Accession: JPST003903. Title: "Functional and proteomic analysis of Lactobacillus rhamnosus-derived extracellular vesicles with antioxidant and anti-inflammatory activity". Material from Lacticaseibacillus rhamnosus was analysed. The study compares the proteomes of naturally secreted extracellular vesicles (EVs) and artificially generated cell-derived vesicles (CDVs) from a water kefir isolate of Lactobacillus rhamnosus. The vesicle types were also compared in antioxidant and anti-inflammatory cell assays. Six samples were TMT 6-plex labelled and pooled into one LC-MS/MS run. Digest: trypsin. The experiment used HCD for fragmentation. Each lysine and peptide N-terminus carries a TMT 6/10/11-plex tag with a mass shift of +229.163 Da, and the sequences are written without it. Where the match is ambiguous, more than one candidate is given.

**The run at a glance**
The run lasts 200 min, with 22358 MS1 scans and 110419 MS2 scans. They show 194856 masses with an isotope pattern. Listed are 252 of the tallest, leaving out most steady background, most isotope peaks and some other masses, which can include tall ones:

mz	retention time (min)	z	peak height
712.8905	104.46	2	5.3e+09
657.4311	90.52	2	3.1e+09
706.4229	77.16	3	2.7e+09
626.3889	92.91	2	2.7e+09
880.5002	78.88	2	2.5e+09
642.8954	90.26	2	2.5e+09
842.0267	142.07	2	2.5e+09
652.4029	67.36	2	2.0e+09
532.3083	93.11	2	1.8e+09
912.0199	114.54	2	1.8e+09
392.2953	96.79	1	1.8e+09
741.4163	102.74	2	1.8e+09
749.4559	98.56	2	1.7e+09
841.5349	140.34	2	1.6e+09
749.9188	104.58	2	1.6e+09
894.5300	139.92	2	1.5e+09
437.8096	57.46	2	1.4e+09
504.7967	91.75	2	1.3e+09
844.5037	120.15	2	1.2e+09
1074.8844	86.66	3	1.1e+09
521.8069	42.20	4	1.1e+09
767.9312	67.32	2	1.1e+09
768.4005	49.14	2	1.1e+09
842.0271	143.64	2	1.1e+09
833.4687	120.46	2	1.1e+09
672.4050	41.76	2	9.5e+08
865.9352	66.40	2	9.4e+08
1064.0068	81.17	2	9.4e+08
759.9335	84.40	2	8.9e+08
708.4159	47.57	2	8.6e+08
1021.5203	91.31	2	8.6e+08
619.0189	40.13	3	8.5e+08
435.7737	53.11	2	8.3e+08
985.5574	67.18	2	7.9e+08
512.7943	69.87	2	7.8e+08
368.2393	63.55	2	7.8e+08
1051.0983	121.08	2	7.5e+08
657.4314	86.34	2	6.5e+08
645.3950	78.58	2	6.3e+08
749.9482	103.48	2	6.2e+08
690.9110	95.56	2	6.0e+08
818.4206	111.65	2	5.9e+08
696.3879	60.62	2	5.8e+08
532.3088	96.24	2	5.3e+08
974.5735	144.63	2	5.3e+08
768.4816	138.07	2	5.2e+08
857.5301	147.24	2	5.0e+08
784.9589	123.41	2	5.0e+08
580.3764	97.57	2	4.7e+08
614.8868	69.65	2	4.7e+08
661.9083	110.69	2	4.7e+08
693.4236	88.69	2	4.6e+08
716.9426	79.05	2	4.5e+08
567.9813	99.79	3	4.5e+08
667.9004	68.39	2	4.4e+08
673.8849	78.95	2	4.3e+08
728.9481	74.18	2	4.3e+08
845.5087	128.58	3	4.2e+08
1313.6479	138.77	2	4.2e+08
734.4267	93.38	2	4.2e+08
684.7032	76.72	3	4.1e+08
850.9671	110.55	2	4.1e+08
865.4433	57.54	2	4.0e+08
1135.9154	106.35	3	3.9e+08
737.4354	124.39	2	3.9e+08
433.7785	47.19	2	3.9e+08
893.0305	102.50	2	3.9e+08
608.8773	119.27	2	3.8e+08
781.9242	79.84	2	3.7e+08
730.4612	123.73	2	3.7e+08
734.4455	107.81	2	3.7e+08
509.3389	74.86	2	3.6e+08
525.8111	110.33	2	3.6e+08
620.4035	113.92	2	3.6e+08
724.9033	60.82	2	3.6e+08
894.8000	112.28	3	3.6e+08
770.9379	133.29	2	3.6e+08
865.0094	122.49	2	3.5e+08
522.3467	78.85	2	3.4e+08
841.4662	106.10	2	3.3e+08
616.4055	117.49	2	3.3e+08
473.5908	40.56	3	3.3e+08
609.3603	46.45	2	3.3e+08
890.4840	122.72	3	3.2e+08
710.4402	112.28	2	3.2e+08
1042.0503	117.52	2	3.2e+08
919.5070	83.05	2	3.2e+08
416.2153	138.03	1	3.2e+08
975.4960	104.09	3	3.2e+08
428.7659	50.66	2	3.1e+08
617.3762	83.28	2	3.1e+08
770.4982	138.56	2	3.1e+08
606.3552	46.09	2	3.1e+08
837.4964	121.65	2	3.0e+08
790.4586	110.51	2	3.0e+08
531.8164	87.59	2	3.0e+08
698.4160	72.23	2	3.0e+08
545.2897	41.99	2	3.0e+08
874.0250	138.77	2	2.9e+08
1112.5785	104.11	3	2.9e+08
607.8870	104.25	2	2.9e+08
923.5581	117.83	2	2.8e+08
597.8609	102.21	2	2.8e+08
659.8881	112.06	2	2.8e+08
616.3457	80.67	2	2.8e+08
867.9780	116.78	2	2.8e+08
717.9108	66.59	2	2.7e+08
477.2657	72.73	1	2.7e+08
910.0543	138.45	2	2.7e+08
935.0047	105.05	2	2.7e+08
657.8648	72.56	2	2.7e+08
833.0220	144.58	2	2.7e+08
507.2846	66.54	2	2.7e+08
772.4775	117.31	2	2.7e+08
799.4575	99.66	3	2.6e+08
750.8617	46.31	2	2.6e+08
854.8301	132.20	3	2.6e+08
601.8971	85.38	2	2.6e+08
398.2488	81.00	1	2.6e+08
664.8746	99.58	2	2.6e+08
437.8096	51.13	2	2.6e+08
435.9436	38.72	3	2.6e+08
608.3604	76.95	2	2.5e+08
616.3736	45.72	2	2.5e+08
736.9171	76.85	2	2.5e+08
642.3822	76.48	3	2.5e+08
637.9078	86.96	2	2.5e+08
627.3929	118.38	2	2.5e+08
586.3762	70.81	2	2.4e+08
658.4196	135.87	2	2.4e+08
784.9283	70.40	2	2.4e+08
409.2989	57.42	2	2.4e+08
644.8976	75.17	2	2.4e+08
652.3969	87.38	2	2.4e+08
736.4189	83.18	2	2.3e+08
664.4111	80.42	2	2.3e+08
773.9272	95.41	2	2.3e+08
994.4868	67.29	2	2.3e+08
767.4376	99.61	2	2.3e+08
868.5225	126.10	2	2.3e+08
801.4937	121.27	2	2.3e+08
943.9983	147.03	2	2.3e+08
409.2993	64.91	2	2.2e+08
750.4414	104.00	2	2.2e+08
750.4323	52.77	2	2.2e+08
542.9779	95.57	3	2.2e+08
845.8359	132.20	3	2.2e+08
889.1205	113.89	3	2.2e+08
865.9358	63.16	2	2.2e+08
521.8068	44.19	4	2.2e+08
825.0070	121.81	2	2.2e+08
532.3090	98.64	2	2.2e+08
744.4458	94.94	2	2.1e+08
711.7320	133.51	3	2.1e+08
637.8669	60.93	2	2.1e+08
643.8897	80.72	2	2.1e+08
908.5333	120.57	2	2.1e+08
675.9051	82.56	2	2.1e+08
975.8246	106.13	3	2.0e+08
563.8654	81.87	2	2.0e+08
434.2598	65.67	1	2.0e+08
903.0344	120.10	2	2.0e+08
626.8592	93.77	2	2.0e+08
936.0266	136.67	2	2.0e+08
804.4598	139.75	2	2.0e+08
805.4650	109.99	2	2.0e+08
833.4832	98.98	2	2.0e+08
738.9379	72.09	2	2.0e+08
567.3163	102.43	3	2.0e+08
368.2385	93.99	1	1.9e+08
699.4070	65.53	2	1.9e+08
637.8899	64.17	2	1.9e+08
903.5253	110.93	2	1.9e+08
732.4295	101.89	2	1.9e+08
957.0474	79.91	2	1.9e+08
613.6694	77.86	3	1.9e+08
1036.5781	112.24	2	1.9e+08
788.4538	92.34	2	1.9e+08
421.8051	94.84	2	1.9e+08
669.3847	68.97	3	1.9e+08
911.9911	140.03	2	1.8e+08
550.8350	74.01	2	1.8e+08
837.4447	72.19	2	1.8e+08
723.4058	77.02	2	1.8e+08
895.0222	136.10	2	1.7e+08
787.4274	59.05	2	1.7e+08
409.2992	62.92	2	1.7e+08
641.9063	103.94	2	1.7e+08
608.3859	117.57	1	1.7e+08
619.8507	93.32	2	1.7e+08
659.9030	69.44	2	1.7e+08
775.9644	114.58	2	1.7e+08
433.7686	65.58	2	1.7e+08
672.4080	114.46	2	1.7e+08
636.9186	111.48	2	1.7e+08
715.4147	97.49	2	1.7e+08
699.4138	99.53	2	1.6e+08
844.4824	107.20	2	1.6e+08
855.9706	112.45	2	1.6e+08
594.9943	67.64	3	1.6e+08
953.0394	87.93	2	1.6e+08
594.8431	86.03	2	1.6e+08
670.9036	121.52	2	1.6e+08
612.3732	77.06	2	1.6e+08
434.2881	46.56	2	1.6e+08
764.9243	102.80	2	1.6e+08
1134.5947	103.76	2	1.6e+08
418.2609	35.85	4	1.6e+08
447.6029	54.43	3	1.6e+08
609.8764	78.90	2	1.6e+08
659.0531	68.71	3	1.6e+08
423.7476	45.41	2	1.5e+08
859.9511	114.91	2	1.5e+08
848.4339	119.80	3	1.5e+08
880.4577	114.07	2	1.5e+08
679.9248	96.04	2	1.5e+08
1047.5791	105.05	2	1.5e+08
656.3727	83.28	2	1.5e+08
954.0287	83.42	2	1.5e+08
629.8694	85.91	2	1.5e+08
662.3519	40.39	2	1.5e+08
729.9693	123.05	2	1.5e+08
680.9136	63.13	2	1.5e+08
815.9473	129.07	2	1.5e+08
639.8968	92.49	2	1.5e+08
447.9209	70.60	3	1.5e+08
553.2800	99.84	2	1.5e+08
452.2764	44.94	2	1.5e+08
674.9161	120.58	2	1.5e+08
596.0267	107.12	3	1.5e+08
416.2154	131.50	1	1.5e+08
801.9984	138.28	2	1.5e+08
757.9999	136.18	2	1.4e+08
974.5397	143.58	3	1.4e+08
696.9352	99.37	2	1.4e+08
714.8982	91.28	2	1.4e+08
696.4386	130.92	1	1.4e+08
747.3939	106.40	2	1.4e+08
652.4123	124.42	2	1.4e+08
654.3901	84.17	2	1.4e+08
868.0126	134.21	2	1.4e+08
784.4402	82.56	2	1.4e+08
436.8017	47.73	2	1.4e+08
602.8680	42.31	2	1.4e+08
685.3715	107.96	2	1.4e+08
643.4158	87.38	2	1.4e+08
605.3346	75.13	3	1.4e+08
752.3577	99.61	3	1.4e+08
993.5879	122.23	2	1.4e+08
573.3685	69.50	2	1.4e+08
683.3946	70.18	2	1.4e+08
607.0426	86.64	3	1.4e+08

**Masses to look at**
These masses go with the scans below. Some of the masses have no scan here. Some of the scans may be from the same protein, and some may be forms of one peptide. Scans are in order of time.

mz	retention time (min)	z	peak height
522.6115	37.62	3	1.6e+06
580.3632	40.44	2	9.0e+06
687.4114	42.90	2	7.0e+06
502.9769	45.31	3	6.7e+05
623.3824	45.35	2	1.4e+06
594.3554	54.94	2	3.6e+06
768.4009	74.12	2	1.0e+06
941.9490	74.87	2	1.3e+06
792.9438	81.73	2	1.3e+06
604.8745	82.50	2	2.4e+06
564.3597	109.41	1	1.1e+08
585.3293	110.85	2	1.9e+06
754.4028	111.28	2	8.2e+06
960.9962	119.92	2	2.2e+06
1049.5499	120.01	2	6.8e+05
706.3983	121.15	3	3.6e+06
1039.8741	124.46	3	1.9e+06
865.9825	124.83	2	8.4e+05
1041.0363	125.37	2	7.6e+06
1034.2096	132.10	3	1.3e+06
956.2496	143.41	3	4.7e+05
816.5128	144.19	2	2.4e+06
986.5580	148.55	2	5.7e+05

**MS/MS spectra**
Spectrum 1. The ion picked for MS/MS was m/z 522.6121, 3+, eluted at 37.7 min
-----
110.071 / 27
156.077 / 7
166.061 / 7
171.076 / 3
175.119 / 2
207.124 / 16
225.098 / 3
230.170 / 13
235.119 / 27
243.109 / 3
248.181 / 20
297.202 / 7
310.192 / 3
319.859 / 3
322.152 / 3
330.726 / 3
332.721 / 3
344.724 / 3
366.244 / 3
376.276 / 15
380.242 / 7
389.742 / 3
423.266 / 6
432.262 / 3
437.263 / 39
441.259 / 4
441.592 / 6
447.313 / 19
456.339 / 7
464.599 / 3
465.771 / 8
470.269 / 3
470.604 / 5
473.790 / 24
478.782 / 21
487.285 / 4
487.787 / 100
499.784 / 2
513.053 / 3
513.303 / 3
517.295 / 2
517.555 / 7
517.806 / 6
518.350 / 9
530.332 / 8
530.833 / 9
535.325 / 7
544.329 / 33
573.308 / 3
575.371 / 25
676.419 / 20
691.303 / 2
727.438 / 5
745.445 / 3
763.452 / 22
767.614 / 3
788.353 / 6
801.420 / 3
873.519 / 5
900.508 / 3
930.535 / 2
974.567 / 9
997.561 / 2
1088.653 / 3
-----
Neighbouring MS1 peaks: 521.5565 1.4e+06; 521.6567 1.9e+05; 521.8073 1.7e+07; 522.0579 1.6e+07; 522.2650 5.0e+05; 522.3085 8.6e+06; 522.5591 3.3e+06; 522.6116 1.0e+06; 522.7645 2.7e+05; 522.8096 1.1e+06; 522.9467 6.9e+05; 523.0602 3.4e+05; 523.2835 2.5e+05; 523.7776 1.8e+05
Call: LLHANPNSEADR
Reliability: 45%
Lower-ranked matches: nothing close
Protein: Protein DltD (dltD, P55154), if the peptide is right
Labelled peaks:
mz,ion
175.12,y1
691.30,y6
788.35,y7
456.34,b2
297.20,b3++
332.72,b4++
389.74,b5++
110.07,H immonium
230.17,cleaved tag

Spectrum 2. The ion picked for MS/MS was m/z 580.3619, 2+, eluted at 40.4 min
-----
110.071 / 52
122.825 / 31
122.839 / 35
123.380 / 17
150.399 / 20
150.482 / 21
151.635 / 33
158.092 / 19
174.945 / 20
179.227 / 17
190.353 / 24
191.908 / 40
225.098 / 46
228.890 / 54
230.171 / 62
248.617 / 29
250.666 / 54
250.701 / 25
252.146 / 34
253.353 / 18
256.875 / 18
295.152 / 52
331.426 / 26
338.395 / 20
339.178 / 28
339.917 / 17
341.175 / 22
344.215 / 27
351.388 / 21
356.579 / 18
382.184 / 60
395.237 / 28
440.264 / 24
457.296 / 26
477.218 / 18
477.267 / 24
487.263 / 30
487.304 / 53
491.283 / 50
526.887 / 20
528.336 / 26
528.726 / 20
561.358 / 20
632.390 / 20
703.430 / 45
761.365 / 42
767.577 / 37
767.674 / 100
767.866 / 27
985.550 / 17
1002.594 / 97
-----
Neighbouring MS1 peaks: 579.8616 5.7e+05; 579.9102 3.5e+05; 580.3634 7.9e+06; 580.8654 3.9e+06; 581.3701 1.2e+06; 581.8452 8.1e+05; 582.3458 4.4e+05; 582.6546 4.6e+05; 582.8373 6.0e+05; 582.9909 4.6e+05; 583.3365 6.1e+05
Call: NIAAGQK
Reliability: 90%
Lower-ranked matches: nothing close
Protein: Protein DltD (dltD, P55154)
Labelled peaks:
mz,ion
561.36,y3
632.39,y4
703.43,y5
344.22,b1
457.30,b2
528.34,b3
487.30,y2-NH3
440.26,b2-NH3
230.17,cleaved tag

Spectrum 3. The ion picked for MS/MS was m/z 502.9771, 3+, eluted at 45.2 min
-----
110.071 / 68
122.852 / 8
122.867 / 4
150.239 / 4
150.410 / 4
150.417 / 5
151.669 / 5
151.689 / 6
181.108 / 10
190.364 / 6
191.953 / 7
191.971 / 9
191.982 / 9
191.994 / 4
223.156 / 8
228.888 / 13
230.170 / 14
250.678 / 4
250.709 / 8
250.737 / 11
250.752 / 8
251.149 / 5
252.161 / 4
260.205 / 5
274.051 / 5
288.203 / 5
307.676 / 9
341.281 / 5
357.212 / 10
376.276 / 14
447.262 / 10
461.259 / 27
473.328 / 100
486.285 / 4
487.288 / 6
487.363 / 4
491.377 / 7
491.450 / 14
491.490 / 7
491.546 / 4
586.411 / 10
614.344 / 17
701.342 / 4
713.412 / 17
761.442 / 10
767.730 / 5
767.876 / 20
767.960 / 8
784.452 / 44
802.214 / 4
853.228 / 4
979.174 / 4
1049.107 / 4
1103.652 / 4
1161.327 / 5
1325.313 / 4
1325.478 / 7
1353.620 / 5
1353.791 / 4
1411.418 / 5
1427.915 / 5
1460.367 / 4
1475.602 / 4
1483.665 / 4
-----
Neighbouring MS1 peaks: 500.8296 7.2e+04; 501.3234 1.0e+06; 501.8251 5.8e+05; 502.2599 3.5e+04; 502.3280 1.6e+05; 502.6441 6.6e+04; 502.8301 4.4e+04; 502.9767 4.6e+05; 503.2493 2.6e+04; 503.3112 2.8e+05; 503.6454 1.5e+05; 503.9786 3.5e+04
Call: QQQVAHLPK
Reliability: 99%
Lower-ranked matches: nothing close
Protein: Bifunctional metallophosphatase/5'-nucleotidase (E6L36_10945, A0AB74IE76)
Labelled peaks:
mz,ion
376.28,y1
473.33,y2
586.41,y3
486.29,b2
614.34,b3
713.41,b4
784.45,b5
461.26,b6++
223.16,int(HL-CO)
251.15,int(HL)
110.07,H immonium
230.17,cleaved tag

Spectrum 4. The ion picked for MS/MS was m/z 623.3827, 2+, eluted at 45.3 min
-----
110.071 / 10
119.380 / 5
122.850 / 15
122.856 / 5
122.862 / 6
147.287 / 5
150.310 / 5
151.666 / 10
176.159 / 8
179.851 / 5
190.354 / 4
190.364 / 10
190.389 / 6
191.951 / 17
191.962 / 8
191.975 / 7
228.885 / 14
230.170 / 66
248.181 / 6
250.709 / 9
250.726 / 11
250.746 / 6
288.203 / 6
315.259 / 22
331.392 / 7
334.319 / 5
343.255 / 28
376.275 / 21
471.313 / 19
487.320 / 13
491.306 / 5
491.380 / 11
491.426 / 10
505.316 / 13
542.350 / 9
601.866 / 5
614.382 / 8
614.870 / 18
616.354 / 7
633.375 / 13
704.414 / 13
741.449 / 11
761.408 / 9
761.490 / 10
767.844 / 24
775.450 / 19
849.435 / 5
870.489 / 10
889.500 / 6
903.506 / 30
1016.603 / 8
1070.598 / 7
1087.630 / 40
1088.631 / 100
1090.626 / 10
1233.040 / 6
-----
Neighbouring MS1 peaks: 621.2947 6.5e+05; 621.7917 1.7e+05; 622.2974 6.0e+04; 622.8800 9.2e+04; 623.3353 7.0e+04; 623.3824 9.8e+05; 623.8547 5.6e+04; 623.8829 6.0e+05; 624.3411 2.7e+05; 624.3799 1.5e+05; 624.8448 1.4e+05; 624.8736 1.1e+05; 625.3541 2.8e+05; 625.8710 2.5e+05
Call: IQAAQEK
Reliability: 99%
Lower-ranked matches: nothing close
Protein: Holo-[acyl-carrier-protein] synthase (acpS, A0AAP8IYE1)
Labelled peaks:
mz,ion
376.28,y1
505.32,y2
633.38,y3
704.41,y4
775.45,y5
903.51,y6
343.26,b1
471.31,b2
542.35,b3
741.45,b5
870.49,b6
616.35,y3-NH3
315.26,a1
614.38,precursor-H2O++
614.87,precursor-NH3++
230.17,cleaved tag

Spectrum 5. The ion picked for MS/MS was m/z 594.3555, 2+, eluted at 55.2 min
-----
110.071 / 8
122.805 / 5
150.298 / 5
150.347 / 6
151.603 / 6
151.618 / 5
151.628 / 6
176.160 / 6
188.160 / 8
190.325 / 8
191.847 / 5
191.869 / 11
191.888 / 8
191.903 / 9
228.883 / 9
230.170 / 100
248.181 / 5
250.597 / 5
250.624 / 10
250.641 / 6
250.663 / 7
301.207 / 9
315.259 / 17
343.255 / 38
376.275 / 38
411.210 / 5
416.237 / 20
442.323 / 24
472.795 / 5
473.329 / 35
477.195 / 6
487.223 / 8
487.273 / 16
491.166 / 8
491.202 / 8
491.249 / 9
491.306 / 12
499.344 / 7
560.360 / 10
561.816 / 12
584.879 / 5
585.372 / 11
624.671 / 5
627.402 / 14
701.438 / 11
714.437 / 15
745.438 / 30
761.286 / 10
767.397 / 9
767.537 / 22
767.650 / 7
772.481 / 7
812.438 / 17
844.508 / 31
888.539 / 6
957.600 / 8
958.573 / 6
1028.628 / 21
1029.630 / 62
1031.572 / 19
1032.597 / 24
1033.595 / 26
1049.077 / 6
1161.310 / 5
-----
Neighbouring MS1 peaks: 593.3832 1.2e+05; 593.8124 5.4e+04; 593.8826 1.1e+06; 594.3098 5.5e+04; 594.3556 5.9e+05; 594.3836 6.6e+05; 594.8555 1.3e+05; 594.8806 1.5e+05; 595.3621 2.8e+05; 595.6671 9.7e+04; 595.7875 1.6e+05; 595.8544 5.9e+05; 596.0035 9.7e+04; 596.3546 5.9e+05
Call: ADADPIK
Reliability: 35%
Lower-ranked matches: nothing close
Protein: Phage head-tail connector protein (HWN39_13725, A0A7Y7UKQ7), if the peptide is right
Labelled peaks:
mz,ion
376.28,y1
701.44,y4
772.48,y5
301.21,b1
416.24,b2
487.27,b3
812.44,b6
230.17,cleaved tag
Likely also present: IVGQSPK [z=2] - b2 442.32, y2 473.33, b3 499.34, y3 560.36, b4 627.40, b5 714.44, y5 745.44, y6 844.51

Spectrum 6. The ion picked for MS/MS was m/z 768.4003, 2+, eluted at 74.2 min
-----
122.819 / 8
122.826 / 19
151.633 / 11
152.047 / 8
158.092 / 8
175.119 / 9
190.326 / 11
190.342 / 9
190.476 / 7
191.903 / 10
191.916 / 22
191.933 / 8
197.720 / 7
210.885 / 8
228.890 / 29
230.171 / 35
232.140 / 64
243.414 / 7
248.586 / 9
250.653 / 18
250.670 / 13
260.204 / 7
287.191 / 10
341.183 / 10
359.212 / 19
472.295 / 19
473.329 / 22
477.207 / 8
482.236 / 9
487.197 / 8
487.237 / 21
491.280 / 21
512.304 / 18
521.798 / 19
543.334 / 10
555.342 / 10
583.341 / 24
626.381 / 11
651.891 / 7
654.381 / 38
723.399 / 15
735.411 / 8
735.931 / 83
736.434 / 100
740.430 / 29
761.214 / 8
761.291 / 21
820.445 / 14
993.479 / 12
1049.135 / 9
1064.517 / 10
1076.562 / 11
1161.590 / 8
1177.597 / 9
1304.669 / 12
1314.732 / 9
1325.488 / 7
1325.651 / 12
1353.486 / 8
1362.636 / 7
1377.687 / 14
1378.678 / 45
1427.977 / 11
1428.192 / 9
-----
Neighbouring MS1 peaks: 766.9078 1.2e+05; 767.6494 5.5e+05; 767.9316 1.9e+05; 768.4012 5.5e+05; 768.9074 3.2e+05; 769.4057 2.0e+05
Call: ELANYQQLDGR
Reliability: 90%
Lower-ranked matches: nothing close
Protein: Holo-[acyl-carrier-protein] synthase (acpS, A0AAP8IYE1)
Labelled peaks:
mz,ion
175.12,y1
232.14,y2
993.48,y8
1064.52,y9
1177.60,y10
359.21,b1
472.30,b2
543.33,b3
820.45,b5
1076.56,b7
1304.67,b9
158.09,y1-NH3
230.17,cleaved tag

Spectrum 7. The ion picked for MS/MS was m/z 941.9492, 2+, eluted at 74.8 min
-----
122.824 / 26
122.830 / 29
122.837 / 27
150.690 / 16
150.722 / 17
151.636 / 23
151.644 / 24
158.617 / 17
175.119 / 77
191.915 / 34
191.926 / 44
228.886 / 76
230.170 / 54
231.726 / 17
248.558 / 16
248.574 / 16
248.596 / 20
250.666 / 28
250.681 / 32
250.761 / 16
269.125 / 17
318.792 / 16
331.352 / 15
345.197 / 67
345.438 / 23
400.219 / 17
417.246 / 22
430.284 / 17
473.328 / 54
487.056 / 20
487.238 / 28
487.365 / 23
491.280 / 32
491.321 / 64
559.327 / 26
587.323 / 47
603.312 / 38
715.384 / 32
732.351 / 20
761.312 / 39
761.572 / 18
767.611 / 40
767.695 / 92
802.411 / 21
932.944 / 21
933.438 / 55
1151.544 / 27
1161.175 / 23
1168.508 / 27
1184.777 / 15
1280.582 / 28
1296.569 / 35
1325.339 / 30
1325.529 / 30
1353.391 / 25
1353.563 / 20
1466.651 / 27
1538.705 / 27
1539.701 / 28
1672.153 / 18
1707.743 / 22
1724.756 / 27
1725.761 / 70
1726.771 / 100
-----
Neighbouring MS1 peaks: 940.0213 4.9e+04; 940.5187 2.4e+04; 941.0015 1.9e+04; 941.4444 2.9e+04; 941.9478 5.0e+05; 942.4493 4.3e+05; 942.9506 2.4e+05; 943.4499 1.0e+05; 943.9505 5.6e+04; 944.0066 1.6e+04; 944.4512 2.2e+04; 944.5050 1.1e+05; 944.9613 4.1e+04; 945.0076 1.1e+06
Call: DLEQSGYEEGELER
Reliability: 99%
Lower-ranked matches: nothing close
Protein: GNAT family N-acetyltransferase (CYJ91_02740, A0AAP8J2R8)
Labelled peaks:
mz,ion
175.12,y1
417.25,y3
603.31,y5
732.35,y6
1168.51,y10
1296.57,y11
1538.71,y13
345.20,b1
587.32,b3
715.38,b4
802.41,b5
1151.54,b8
1280.58,b9
1466.65,b11
400.22,y3-NH3
430.28,a2
559.33,a3
932.94,precursor-H2O++
933.44,precursor-NH3++
230.17,cleaved tag
1539.70,y13 isotope

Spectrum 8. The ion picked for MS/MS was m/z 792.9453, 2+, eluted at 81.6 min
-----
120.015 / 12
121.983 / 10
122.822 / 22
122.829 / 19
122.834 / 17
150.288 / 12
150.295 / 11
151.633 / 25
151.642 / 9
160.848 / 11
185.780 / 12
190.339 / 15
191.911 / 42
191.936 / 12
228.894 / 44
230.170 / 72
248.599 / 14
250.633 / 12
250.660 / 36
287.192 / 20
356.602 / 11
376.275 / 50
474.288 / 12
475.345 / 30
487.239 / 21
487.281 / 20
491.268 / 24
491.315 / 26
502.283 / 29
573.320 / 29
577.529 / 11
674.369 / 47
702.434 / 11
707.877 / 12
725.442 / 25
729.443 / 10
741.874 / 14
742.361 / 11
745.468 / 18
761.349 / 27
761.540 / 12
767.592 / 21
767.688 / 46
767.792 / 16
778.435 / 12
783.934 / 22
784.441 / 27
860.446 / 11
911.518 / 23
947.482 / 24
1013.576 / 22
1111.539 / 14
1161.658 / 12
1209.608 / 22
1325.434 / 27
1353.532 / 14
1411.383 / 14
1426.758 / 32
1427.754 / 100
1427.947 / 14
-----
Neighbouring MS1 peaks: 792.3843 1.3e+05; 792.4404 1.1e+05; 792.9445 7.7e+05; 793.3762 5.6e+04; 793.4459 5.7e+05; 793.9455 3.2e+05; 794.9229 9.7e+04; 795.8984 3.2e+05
Call: GSQATWSYVK
Reliability: 99%
Lower-ranked matches: nothing close
Protein: Protein DltD (dltD, P55154)
Labelled peaks:
mz,ion
376.28,y1
475.35,y2
725.44,y4
911.52,y5
287.19,b1
502.28,b3
573.32,b4
674.37,b5
860.45,b6
947.48,b7
1209.61,b9
474.29,a3
783.93,precursor-H2O++
784.44,precursor-NH3++
230.17,cleaved tag

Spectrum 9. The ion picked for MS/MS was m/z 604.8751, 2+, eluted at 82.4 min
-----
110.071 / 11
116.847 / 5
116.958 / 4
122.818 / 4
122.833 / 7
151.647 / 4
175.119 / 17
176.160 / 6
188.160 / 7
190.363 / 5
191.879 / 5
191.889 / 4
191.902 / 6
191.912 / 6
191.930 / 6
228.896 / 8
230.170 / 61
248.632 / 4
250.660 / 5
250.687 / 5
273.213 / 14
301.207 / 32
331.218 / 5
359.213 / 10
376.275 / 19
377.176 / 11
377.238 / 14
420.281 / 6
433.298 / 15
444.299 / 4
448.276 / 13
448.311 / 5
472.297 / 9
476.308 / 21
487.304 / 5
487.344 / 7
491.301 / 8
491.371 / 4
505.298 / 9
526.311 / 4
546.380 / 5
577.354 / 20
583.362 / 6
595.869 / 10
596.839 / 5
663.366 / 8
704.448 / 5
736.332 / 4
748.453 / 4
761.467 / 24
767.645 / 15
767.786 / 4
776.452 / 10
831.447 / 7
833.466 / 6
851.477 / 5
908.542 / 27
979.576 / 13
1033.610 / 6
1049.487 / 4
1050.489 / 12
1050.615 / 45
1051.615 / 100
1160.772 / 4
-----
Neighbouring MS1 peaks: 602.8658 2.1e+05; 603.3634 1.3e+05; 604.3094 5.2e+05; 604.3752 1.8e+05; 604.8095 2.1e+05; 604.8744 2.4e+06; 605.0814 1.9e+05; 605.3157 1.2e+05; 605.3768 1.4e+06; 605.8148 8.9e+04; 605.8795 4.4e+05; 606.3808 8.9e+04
Call: AFGTGLGK
Reliability: 99%
Lower-ranked matches: nothing close
Protein: Holo-[acyl-carrier-protein] synthase (acpS, A0AAP8IYE1)
Labelled peaks:
mz,ion
376.28,y1
433.30,y2
546.38,y3
704.45,y5
761.47,y6
908.54,y7
301.21,b1
448.28,b2
505.30,b3
663.37,b5
776.45,b6
833.47,b7
273.21,a1
420.28,a2
748.45,a6
595.87,precursor-H2O++
230.17,cleaved tag

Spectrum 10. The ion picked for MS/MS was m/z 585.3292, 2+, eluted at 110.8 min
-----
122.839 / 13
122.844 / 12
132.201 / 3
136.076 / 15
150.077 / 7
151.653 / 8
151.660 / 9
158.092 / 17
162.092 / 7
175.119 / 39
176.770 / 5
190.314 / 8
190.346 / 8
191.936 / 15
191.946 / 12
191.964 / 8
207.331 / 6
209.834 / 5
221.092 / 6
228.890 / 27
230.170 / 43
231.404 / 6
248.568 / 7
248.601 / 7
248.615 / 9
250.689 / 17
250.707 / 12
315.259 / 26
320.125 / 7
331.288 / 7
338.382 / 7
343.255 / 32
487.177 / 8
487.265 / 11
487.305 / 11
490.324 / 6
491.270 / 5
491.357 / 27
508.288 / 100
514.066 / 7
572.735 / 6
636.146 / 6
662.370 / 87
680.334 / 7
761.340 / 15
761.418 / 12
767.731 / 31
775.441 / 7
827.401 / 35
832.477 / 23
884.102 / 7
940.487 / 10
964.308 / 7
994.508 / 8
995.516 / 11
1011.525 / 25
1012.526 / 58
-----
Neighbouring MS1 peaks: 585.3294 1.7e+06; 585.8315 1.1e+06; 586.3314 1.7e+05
Call: IFGDIGYR
Reliability: 90%
Lower-ranked matches: nothing close
Protein: Bifunctional metallophosphatase/5'-nucleotidase (E6L36_10945, A0AB74IE76)
Labelled peaks:
mz,ion
175.12,y1
508.29,y4
680.33,y6
827.40,y7
343.26,b1
490.32,b2
662.37,b4
832.48,b6
158.09,y1-NH3
315.26,a1
221.09,int(GY)
320.13,int(FGD)
136.08,Y immonium
230.17,cleaved tag

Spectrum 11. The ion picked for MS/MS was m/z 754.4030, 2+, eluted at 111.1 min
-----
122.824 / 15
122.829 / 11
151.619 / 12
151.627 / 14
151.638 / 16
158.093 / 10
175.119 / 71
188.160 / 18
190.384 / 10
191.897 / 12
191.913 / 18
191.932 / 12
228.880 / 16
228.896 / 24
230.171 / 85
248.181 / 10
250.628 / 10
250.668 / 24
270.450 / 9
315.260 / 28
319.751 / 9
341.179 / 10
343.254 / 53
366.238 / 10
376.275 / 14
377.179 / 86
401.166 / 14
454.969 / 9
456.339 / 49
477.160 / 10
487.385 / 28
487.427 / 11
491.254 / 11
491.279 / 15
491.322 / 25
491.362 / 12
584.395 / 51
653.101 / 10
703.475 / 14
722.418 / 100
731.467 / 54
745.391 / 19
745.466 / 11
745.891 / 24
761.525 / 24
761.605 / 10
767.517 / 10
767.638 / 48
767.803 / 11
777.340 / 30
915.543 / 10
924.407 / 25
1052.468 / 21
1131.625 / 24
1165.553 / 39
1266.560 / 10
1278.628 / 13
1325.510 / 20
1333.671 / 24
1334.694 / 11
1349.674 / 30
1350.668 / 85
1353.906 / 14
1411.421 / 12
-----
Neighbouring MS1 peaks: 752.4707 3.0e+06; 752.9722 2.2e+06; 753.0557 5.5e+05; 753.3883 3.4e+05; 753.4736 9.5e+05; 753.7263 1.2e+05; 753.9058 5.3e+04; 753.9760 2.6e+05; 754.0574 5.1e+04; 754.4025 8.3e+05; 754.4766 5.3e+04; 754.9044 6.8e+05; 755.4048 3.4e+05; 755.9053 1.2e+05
Call: LLQFPSTDSDR
Reliability: 99%
Lower-ranked matches: nothing close
Protein: Protein DltD (dltD, P55154)
Labelled peaks:
mz,ion
175.12,y1
377.18,y3
777.34,y7
924.41,y8
1052.47,y9
1165.55,y10
343.25,b1
456.34,b2
584.40,b3
731.47,b4
915.54,b6
1131.63,b8
158.09,y1-NH3
315.26,a1
703.48,a4
745.39,precursor-H2O++
745.89,precursor-NH3++
401.17,int(PSTD)
230.17,cleaved tag

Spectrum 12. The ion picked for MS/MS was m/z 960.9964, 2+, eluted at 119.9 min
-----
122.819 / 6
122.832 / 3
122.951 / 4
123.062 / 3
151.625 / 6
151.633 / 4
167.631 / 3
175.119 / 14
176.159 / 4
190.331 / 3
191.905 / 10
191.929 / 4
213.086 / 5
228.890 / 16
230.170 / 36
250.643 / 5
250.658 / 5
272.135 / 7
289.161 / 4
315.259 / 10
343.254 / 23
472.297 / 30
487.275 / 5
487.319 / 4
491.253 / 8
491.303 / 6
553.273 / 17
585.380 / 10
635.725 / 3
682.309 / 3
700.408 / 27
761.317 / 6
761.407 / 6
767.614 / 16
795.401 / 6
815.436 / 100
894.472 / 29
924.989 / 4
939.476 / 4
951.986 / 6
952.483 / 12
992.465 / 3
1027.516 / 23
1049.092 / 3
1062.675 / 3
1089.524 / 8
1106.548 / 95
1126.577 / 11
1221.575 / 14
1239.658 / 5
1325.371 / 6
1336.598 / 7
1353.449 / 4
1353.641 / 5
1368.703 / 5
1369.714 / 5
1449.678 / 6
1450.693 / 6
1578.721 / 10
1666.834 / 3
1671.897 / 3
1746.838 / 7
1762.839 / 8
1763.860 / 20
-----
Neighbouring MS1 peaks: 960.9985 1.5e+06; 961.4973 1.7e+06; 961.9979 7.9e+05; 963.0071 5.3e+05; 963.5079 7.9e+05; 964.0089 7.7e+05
Call: LEIDDPDVIETYNR
Reliability: 99%
Lower-ranked matches: nothing close
Protein: GNAT family N-acetyltransferase (CYJ91_02740, A0AAP8J2R8)
Labelled peaks:
mz,ion
175.12,y1
289.16,y2
553.27,y4
682.31,y5
795.40,y6
894.47,y7
1106.55,y9
1221.58,y10
1336.60,y11
1449.68,y12
1578.72,y13
343.25,b1
472.30,b2
585.38,b3
700.41,b4
815.44,b5
1027.52,b7
1126.58,b8
1239.66,b9
1368.70,b10
272.14,y2-NH3
992.47,y8-NH3
1089.52,y9-NH3
315.26,a1
951.99,precursor-H2O++
952.48,precursor-NH3++
213.09,int(DP)
230.17,cleaved tag
1369.71,b10 isotope
1450.69,y12 isotope

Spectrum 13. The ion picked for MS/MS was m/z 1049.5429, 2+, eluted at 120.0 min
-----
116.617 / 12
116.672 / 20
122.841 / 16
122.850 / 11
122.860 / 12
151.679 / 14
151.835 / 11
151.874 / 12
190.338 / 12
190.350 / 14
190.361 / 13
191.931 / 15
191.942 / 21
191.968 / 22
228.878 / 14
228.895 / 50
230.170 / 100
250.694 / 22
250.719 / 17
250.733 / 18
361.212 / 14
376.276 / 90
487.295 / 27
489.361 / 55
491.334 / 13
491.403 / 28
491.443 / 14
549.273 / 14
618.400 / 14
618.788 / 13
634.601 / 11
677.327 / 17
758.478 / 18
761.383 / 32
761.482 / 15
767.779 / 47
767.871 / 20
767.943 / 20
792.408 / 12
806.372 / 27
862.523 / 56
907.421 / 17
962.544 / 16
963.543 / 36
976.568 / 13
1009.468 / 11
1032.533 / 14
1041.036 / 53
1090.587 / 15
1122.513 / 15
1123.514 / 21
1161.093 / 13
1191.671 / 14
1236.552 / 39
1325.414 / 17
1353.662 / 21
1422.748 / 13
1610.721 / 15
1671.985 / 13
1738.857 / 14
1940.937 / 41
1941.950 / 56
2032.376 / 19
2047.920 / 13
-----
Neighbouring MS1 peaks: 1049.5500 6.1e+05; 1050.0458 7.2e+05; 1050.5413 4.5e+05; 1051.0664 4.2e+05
Call: MGMQETTNNPFELK
Reliability: 99%
Lower-ranked matches: nothing close
Protein: Protein DltD (dltD, P55154)
Labelled peaks:
mz,ion
376.28,y1
489.36,y2
618.40,y3
862.52,y5
976.57,y6
1191.67,y8
361.21,b1
549.27,b3
677.33,b4
806.37,b5
907.42,b6
1122.51,b8
1236.55,b9
1041.04,precursor-NH3++
230.17,cleaved tag

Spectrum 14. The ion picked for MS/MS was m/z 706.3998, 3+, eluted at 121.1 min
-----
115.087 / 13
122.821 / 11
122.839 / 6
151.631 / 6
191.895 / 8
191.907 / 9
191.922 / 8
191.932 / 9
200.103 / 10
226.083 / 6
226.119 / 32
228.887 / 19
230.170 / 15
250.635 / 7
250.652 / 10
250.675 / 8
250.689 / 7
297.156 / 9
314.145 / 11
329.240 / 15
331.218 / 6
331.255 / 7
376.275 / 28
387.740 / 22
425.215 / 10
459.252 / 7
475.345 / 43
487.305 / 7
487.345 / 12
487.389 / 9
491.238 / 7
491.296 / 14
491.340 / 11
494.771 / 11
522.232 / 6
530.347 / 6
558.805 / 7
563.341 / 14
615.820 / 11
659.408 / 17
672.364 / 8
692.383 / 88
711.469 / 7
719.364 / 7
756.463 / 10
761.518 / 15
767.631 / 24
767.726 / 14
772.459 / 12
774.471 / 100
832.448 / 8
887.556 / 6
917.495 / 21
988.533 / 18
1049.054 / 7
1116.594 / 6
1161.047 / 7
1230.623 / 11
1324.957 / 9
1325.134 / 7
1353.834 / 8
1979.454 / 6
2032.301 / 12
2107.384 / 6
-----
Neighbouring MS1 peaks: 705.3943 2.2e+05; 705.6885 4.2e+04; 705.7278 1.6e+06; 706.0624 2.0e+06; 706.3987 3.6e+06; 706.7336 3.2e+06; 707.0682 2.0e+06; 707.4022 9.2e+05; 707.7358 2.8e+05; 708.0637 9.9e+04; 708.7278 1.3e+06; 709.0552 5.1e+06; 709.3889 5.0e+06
Call: none found

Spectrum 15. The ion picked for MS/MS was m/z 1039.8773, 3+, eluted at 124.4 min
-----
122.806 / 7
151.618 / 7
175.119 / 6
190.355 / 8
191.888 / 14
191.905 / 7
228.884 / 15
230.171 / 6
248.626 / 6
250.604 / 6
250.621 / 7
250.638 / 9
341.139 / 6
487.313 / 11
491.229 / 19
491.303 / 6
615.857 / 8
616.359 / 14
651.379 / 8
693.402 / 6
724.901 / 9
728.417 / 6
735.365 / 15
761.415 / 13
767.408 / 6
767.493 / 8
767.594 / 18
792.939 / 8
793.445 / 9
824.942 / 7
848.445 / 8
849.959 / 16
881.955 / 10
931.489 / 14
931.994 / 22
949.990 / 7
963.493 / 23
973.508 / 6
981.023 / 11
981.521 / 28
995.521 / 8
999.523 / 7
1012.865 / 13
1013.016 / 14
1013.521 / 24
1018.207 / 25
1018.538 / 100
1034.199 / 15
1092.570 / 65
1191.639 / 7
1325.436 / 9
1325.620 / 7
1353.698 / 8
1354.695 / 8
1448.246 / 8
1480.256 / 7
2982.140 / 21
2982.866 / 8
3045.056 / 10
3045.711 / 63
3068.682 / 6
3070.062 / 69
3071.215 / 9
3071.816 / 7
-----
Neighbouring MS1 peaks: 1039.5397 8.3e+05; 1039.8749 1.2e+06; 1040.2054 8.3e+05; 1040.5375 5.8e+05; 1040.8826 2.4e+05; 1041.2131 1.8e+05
Call: GETIKNEAM[+15.9949]AENYVPFIGSSELSR with an M+1 precursor
Reliability: 90%
Lower-ranked matches: nothing close
Protein: Protein DltD (dltD, P55154)
Labelled peaks:
mz,ion
175.12,y1
735.37,y7
848.45,y8
995.52,y9
1092.57,y10
1191.64,y11
1354.70,y12
615.86,b7++
651.38,b8++
724.90,b9++
824.94,b11++
881.96,b12++
963.49,b13++
1013.02,b14++
1018.21,precursor-CH4SO+++
230.17,cleaved tag
616.36,b7++ isotope
1013.52,b14++ isotope
1018.54,precursor-CH4SO+++ isotope

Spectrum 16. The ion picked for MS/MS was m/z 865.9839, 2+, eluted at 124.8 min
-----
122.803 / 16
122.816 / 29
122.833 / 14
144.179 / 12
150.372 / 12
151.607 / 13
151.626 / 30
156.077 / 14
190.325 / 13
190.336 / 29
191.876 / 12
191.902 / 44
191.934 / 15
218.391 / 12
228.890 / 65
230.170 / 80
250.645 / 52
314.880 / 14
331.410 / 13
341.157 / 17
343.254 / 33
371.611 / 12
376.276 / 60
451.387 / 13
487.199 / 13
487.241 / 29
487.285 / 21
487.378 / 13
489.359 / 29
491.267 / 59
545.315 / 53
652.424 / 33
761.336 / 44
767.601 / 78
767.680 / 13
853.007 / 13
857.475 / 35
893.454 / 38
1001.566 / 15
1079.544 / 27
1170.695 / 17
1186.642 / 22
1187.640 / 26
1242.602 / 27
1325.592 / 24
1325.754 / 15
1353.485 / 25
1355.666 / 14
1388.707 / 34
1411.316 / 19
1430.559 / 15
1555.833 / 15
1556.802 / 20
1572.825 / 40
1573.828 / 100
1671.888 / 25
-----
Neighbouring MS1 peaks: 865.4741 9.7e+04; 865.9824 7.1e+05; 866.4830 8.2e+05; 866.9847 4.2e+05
Call: LSDGQYWYLK
Reliability: 99%
Lower-ranked matches: nothing close
Protein: Protein DltD (dltD, P55154)
Labelled peaks:
mz,ion
376.28,y1
489.36,y2
652.42,y3
1001.57,y5
1186.64,y7
1388.71,y9
343.25,b1
545.32,b3
893.45,b6
1079.54,b7
1242.60,b8
857.48,precursor-NH3++
230.17,cleaved tag
1187.64,y7 isotope

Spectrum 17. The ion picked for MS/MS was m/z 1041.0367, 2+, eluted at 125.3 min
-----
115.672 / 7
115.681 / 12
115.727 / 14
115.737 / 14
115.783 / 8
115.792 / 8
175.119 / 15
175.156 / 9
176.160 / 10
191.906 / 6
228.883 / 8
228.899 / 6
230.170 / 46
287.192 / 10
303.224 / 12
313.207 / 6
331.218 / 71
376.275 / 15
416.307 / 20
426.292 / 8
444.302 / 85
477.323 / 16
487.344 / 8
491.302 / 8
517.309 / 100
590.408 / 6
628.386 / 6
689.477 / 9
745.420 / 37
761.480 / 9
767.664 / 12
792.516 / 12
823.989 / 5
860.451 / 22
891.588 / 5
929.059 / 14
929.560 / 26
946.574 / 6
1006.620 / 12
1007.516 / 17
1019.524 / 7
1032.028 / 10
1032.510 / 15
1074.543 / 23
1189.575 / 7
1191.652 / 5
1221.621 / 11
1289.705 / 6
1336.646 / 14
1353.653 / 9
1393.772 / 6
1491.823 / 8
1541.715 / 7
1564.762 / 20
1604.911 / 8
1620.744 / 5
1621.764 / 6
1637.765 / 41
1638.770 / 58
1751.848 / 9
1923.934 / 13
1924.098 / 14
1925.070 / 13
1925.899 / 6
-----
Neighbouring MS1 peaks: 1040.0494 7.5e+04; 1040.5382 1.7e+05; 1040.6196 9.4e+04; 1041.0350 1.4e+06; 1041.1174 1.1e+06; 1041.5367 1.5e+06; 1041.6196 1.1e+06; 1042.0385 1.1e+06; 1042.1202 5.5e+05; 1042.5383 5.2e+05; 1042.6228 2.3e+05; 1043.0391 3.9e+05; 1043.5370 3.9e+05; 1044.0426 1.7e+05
Call: TLPSTYDVDDLDGLATR
Reliability: 99%
Lower-ranked matches: nothing close
Protein: Protein DltD (dltD, P55154)
Labelled peaks:
mz,ion
175.12,y1
517.31,y5
745.42,y7
860.45,y8
1074.54,y10
1189.58,y11
1637.77,y15
331.22,b1
444.30,b2
628.39,b4
1007.52,b7
1221.62,b9
1336.65,b10
1564.76,b12
1620.74,y15-NH3
426.29,b2-H2O
303.22,a1
416.31,a2
1032.03,precursor-H2O++
230.17,cleaved tag
1638.77,y15 isotope

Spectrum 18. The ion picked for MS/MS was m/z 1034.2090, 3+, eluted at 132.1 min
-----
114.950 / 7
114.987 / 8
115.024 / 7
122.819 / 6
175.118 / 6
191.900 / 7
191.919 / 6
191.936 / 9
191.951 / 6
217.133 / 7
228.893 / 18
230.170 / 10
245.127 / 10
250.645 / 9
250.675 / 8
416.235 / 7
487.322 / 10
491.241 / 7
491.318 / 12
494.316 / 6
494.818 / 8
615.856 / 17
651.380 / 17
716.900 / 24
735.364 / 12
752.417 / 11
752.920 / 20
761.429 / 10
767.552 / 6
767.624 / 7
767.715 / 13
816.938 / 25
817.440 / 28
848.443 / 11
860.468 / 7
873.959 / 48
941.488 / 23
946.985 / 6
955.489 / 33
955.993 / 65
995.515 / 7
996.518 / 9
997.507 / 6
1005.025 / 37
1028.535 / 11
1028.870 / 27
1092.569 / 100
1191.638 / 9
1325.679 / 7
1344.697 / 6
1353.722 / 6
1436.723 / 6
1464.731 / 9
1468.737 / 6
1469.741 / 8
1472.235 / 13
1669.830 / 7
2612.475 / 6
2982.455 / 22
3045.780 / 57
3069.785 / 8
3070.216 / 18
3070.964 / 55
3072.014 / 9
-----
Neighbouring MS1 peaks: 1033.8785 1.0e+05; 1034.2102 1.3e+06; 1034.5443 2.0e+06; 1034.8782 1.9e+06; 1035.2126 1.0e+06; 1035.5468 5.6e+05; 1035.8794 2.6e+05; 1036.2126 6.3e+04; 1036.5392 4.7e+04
Call: GETIKNEAMAENYVPFIGSSELSR
Reliability: 99%
Lower-ranked matches: nothing close
Protein: Protein DltD (dltD, P55154)
Labelled peaks:
mz,ion
175.12,y1
735.36,y7
848.44,y8
995.52,y9
1092.57,y10
1191.64,y11
1468.74,y13
416.24,b2
494.32,b5++
615.86,b7++
651.38,b8++
716.90,b9++
752.42,b10++
816.94,b11++
873.96,b12++
955.49,b13++
1005.03,b14++
245.13,y2-NH3
946.99,b13-NH3++
996.52,b14-NH3++
1028.54,precursor-NH3+++
230.17,cleaved tag
752.92,b10++ isotope
817.44,b11++ isotope
955.99,b13++ isotope
1028.87,precursor-NH3+++ isotope
1469.74,y13 isotope

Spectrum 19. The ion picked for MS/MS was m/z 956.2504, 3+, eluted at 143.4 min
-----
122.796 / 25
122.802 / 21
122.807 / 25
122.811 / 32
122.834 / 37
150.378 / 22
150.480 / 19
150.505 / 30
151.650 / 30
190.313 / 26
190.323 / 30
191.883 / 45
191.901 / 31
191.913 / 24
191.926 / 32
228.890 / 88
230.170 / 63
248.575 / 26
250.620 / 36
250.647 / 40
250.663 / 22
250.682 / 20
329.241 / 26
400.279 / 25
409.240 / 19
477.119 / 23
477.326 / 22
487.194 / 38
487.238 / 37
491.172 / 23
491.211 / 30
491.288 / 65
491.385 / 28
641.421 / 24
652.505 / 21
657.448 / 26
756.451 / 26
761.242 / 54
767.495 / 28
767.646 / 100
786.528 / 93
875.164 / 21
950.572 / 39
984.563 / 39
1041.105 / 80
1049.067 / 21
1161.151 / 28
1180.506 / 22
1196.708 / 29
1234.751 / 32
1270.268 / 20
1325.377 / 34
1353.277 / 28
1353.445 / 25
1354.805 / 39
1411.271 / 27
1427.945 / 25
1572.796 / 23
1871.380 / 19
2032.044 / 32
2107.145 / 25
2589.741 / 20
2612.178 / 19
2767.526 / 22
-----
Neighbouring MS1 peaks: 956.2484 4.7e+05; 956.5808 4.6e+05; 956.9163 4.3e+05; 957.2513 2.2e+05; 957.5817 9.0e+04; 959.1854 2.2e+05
Call: VALQDVEVLNNELGKPIVTK
Reliability: 90%
Lower-ranked matches: nothing close
Protein: Holo-[acyl-carrier-protein] synthase (acpS, A0AAP8IYE1)
Labelled peaks:
mz,ion
477.33,y2
786.53,y5
657.45,y8++
329.24,b1
400.28,b2
641.42,b4
756.45,b5
984.56,b7
1196.71,b9
1041.11,b15++
950.57,precursor-NH3+++
230.17,cleaved tag

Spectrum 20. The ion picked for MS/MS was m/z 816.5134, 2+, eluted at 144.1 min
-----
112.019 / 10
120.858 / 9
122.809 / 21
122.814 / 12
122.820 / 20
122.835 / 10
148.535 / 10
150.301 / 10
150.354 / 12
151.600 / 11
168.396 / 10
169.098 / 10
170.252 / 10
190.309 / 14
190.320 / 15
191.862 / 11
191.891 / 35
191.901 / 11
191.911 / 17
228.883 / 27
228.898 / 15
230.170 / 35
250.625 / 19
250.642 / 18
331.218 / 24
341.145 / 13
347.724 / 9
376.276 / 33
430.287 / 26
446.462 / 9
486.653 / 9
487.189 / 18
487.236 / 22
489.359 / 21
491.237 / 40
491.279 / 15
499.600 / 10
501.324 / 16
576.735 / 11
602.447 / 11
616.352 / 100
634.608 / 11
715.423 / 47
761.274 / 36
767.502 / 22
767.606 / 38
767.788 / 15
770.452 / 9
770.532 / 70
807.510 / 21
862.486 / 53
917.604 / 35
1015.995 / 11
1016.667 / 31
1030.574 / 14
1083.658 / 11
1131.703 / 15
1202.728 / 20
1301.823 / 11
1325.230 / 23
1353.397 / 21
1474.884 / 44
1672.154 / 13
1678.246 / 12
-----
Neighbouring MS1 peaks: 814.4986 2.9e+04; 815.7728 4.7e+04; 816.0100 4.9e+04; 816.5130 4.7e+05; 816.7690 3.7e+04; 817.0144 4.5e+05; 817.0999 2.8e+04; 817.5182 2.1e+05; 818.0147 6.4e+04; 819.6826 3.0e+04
Call: TVADVFPAILK
Reliability: 99%
Lower-ranked matches: nothing close
Protein: Bifunctional metallophosphatase/5'-nucleotidase (E6L36_10945, A0AB74IE76)
Labelled peaks:
mz,ion
376.28,y1
489.36,y2
602.45,y3
770.53,y5
917.60,y6
1016.67,y7
1131.70,y8
1202.73,y9
1301.82,y10
331.22,b1
430.29,b2
501.32,b3
616.35,b4
715.42,b5
862.49,b6
1030.57,b8
807.51,precursor-H2O++
169.10,int(PA)
230.17,cleaved tag

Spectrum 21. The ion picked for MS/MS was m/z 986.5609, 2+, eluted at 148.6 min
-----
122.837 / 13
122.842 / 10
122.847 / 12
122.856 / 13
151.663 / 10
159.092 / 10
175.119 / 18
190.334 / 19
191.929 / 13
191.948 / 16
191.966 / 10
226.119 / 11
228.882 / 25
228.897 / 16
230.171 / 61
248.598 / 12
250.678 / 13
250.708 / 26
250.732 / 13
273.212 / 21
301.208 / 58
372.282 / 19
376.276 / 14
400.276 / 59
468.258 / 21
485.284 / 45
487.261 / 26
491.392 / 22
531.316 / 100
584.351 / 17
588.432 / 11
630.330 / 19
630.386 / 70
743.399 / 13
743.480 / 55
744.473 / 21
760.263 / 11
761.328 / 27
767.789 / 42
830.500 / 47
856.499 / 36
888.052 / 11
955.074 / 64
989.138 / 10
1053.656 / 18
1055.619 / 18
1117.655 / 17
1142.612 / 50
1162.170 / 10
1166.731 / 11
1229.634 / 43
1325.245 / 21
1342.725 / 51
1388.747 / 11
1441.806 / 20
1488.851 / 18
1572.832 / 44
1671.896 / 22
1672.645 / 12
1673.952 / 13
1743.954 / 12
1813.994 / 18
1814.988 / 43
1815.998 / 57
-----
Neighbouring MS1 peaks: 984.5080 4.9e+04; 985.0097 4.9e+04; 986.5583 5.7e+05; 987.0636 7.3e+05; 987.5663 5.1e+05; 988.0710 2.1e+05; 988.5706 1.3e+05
Call: AVMVLSPQWFVPGGVR
Reliability: 99%
Lower-ranked matches: nothing close
Protein: Protein DltD (dltD, P55154)
Labelled peaks:
mz,ion
175.12,y1
485.28,y5
584.35,y6
1142.61,y10
1229.63,y11
1342.73,y12
1441.81,y13
1572.83,y14
1671.90,y15
301.21,b1
400.28,b2
531.32,b3
630.39,b4
830.50,b6
1055.62,b8
1388.75,b10
468.26,y5-NH3
273.21,a1
372.28,a2
226.12,int(PQ)
159.09,W immonium
230.17,cleaved tag

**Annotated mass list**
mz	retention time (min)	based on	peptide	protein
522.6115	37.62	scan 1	LLHANPNSEADR (only a guess)	dltD, if the peptide is right
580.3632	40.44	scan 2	NIAAGQK	dltD
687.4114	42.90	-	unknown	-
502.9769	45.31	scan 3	QQQVAHLPK	Bifunctional metallophosphatase/5'-nucleotidase (A0AB74IE76)
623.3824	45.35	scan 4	IQAAQEK	acpS
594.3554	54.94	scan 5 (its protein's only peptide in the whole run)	ADADPIK (only a guess)	Phage head-tail connector protein (A0A7Y7UKQ7), if the peptide is right (rests on one peptide)
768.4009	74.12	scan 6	ELANYQQLDGR	acpS
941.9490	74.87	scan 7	DLEQSGYEEGELER	GNAT family N-acetyltransferase (A0AAP8J2R8)
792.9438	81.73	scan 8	GSQATWSYVK	dltD
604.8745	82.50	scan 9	AFGTGLGK	acpS
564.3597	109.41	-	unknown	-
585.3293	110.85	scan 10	IFGDIGYR	Bifunctional metallophosphatase/5'-nucleotidase (A0AB74IE76)
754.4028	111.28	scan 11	LLQFPSTDSDR	dltD
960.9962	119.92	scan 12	LEIDDPDVIETYNR	GNAT family N-acetyltransferase (A0AAP8J2R8)
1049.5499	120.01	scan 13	MGMQETTNNPFELK	dltD
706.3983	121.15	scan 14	unknown	-
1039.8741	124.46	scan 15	GETIKNEAM[+15.9949]AENYVPFIGSSELSR with an M+1 precursor	dltD
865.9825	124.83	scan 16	LSDGQYWYLK	dltD
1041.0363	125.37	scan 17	TLPSTYDVDDLDGLATR	dltD
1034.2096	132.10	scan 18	GETIKNEAMAENYVPFIGSSELSR	dltD
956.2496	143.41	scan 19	VALQDVEVLNNELGKPIVTK	acpS
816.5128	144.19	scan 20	TVADVFPAILK	Bifunctional metallophosphatase/5'-nucleotidase (A0AB74IE76)
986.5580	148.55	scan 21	AVMVLSPQWFVPGGVR	dltD

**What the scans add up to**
- Scans 2, 8, 11, 13, 15, 16, 17, 18 and 21: 8 peptides of Protein DltD (dltD, P55154). These scans cover residues 55-78, 125-140, 174-184, 192-208, 240-270 and 287-296 of its 423 residues. Scan 1 may belong here too.
- Scans 3, 10 and 20: 3 peptides of Bifunctional metallophosphatase/5'-nucleotidase (E6L36_10945, A0AB74IE76). These scans cover residues 154-164, 276-284 and 382-389 of its 458 residues.
- Scans 4, 6, 9 and 19: 4 peptides of Holo-[acyl-carrier-protein] synthase (acpS, A0AAP8IYE1). These scans cover residues 15-21, 34-44 and 63-90 of its 124 residues.
- Scans 7 and 12: 2 peptides of GNAT family N-acetyltransferase (CYJ91_02740, A0AAP8J2R8). These scans cover residues 36-49 and 170-183 of its 405 residues.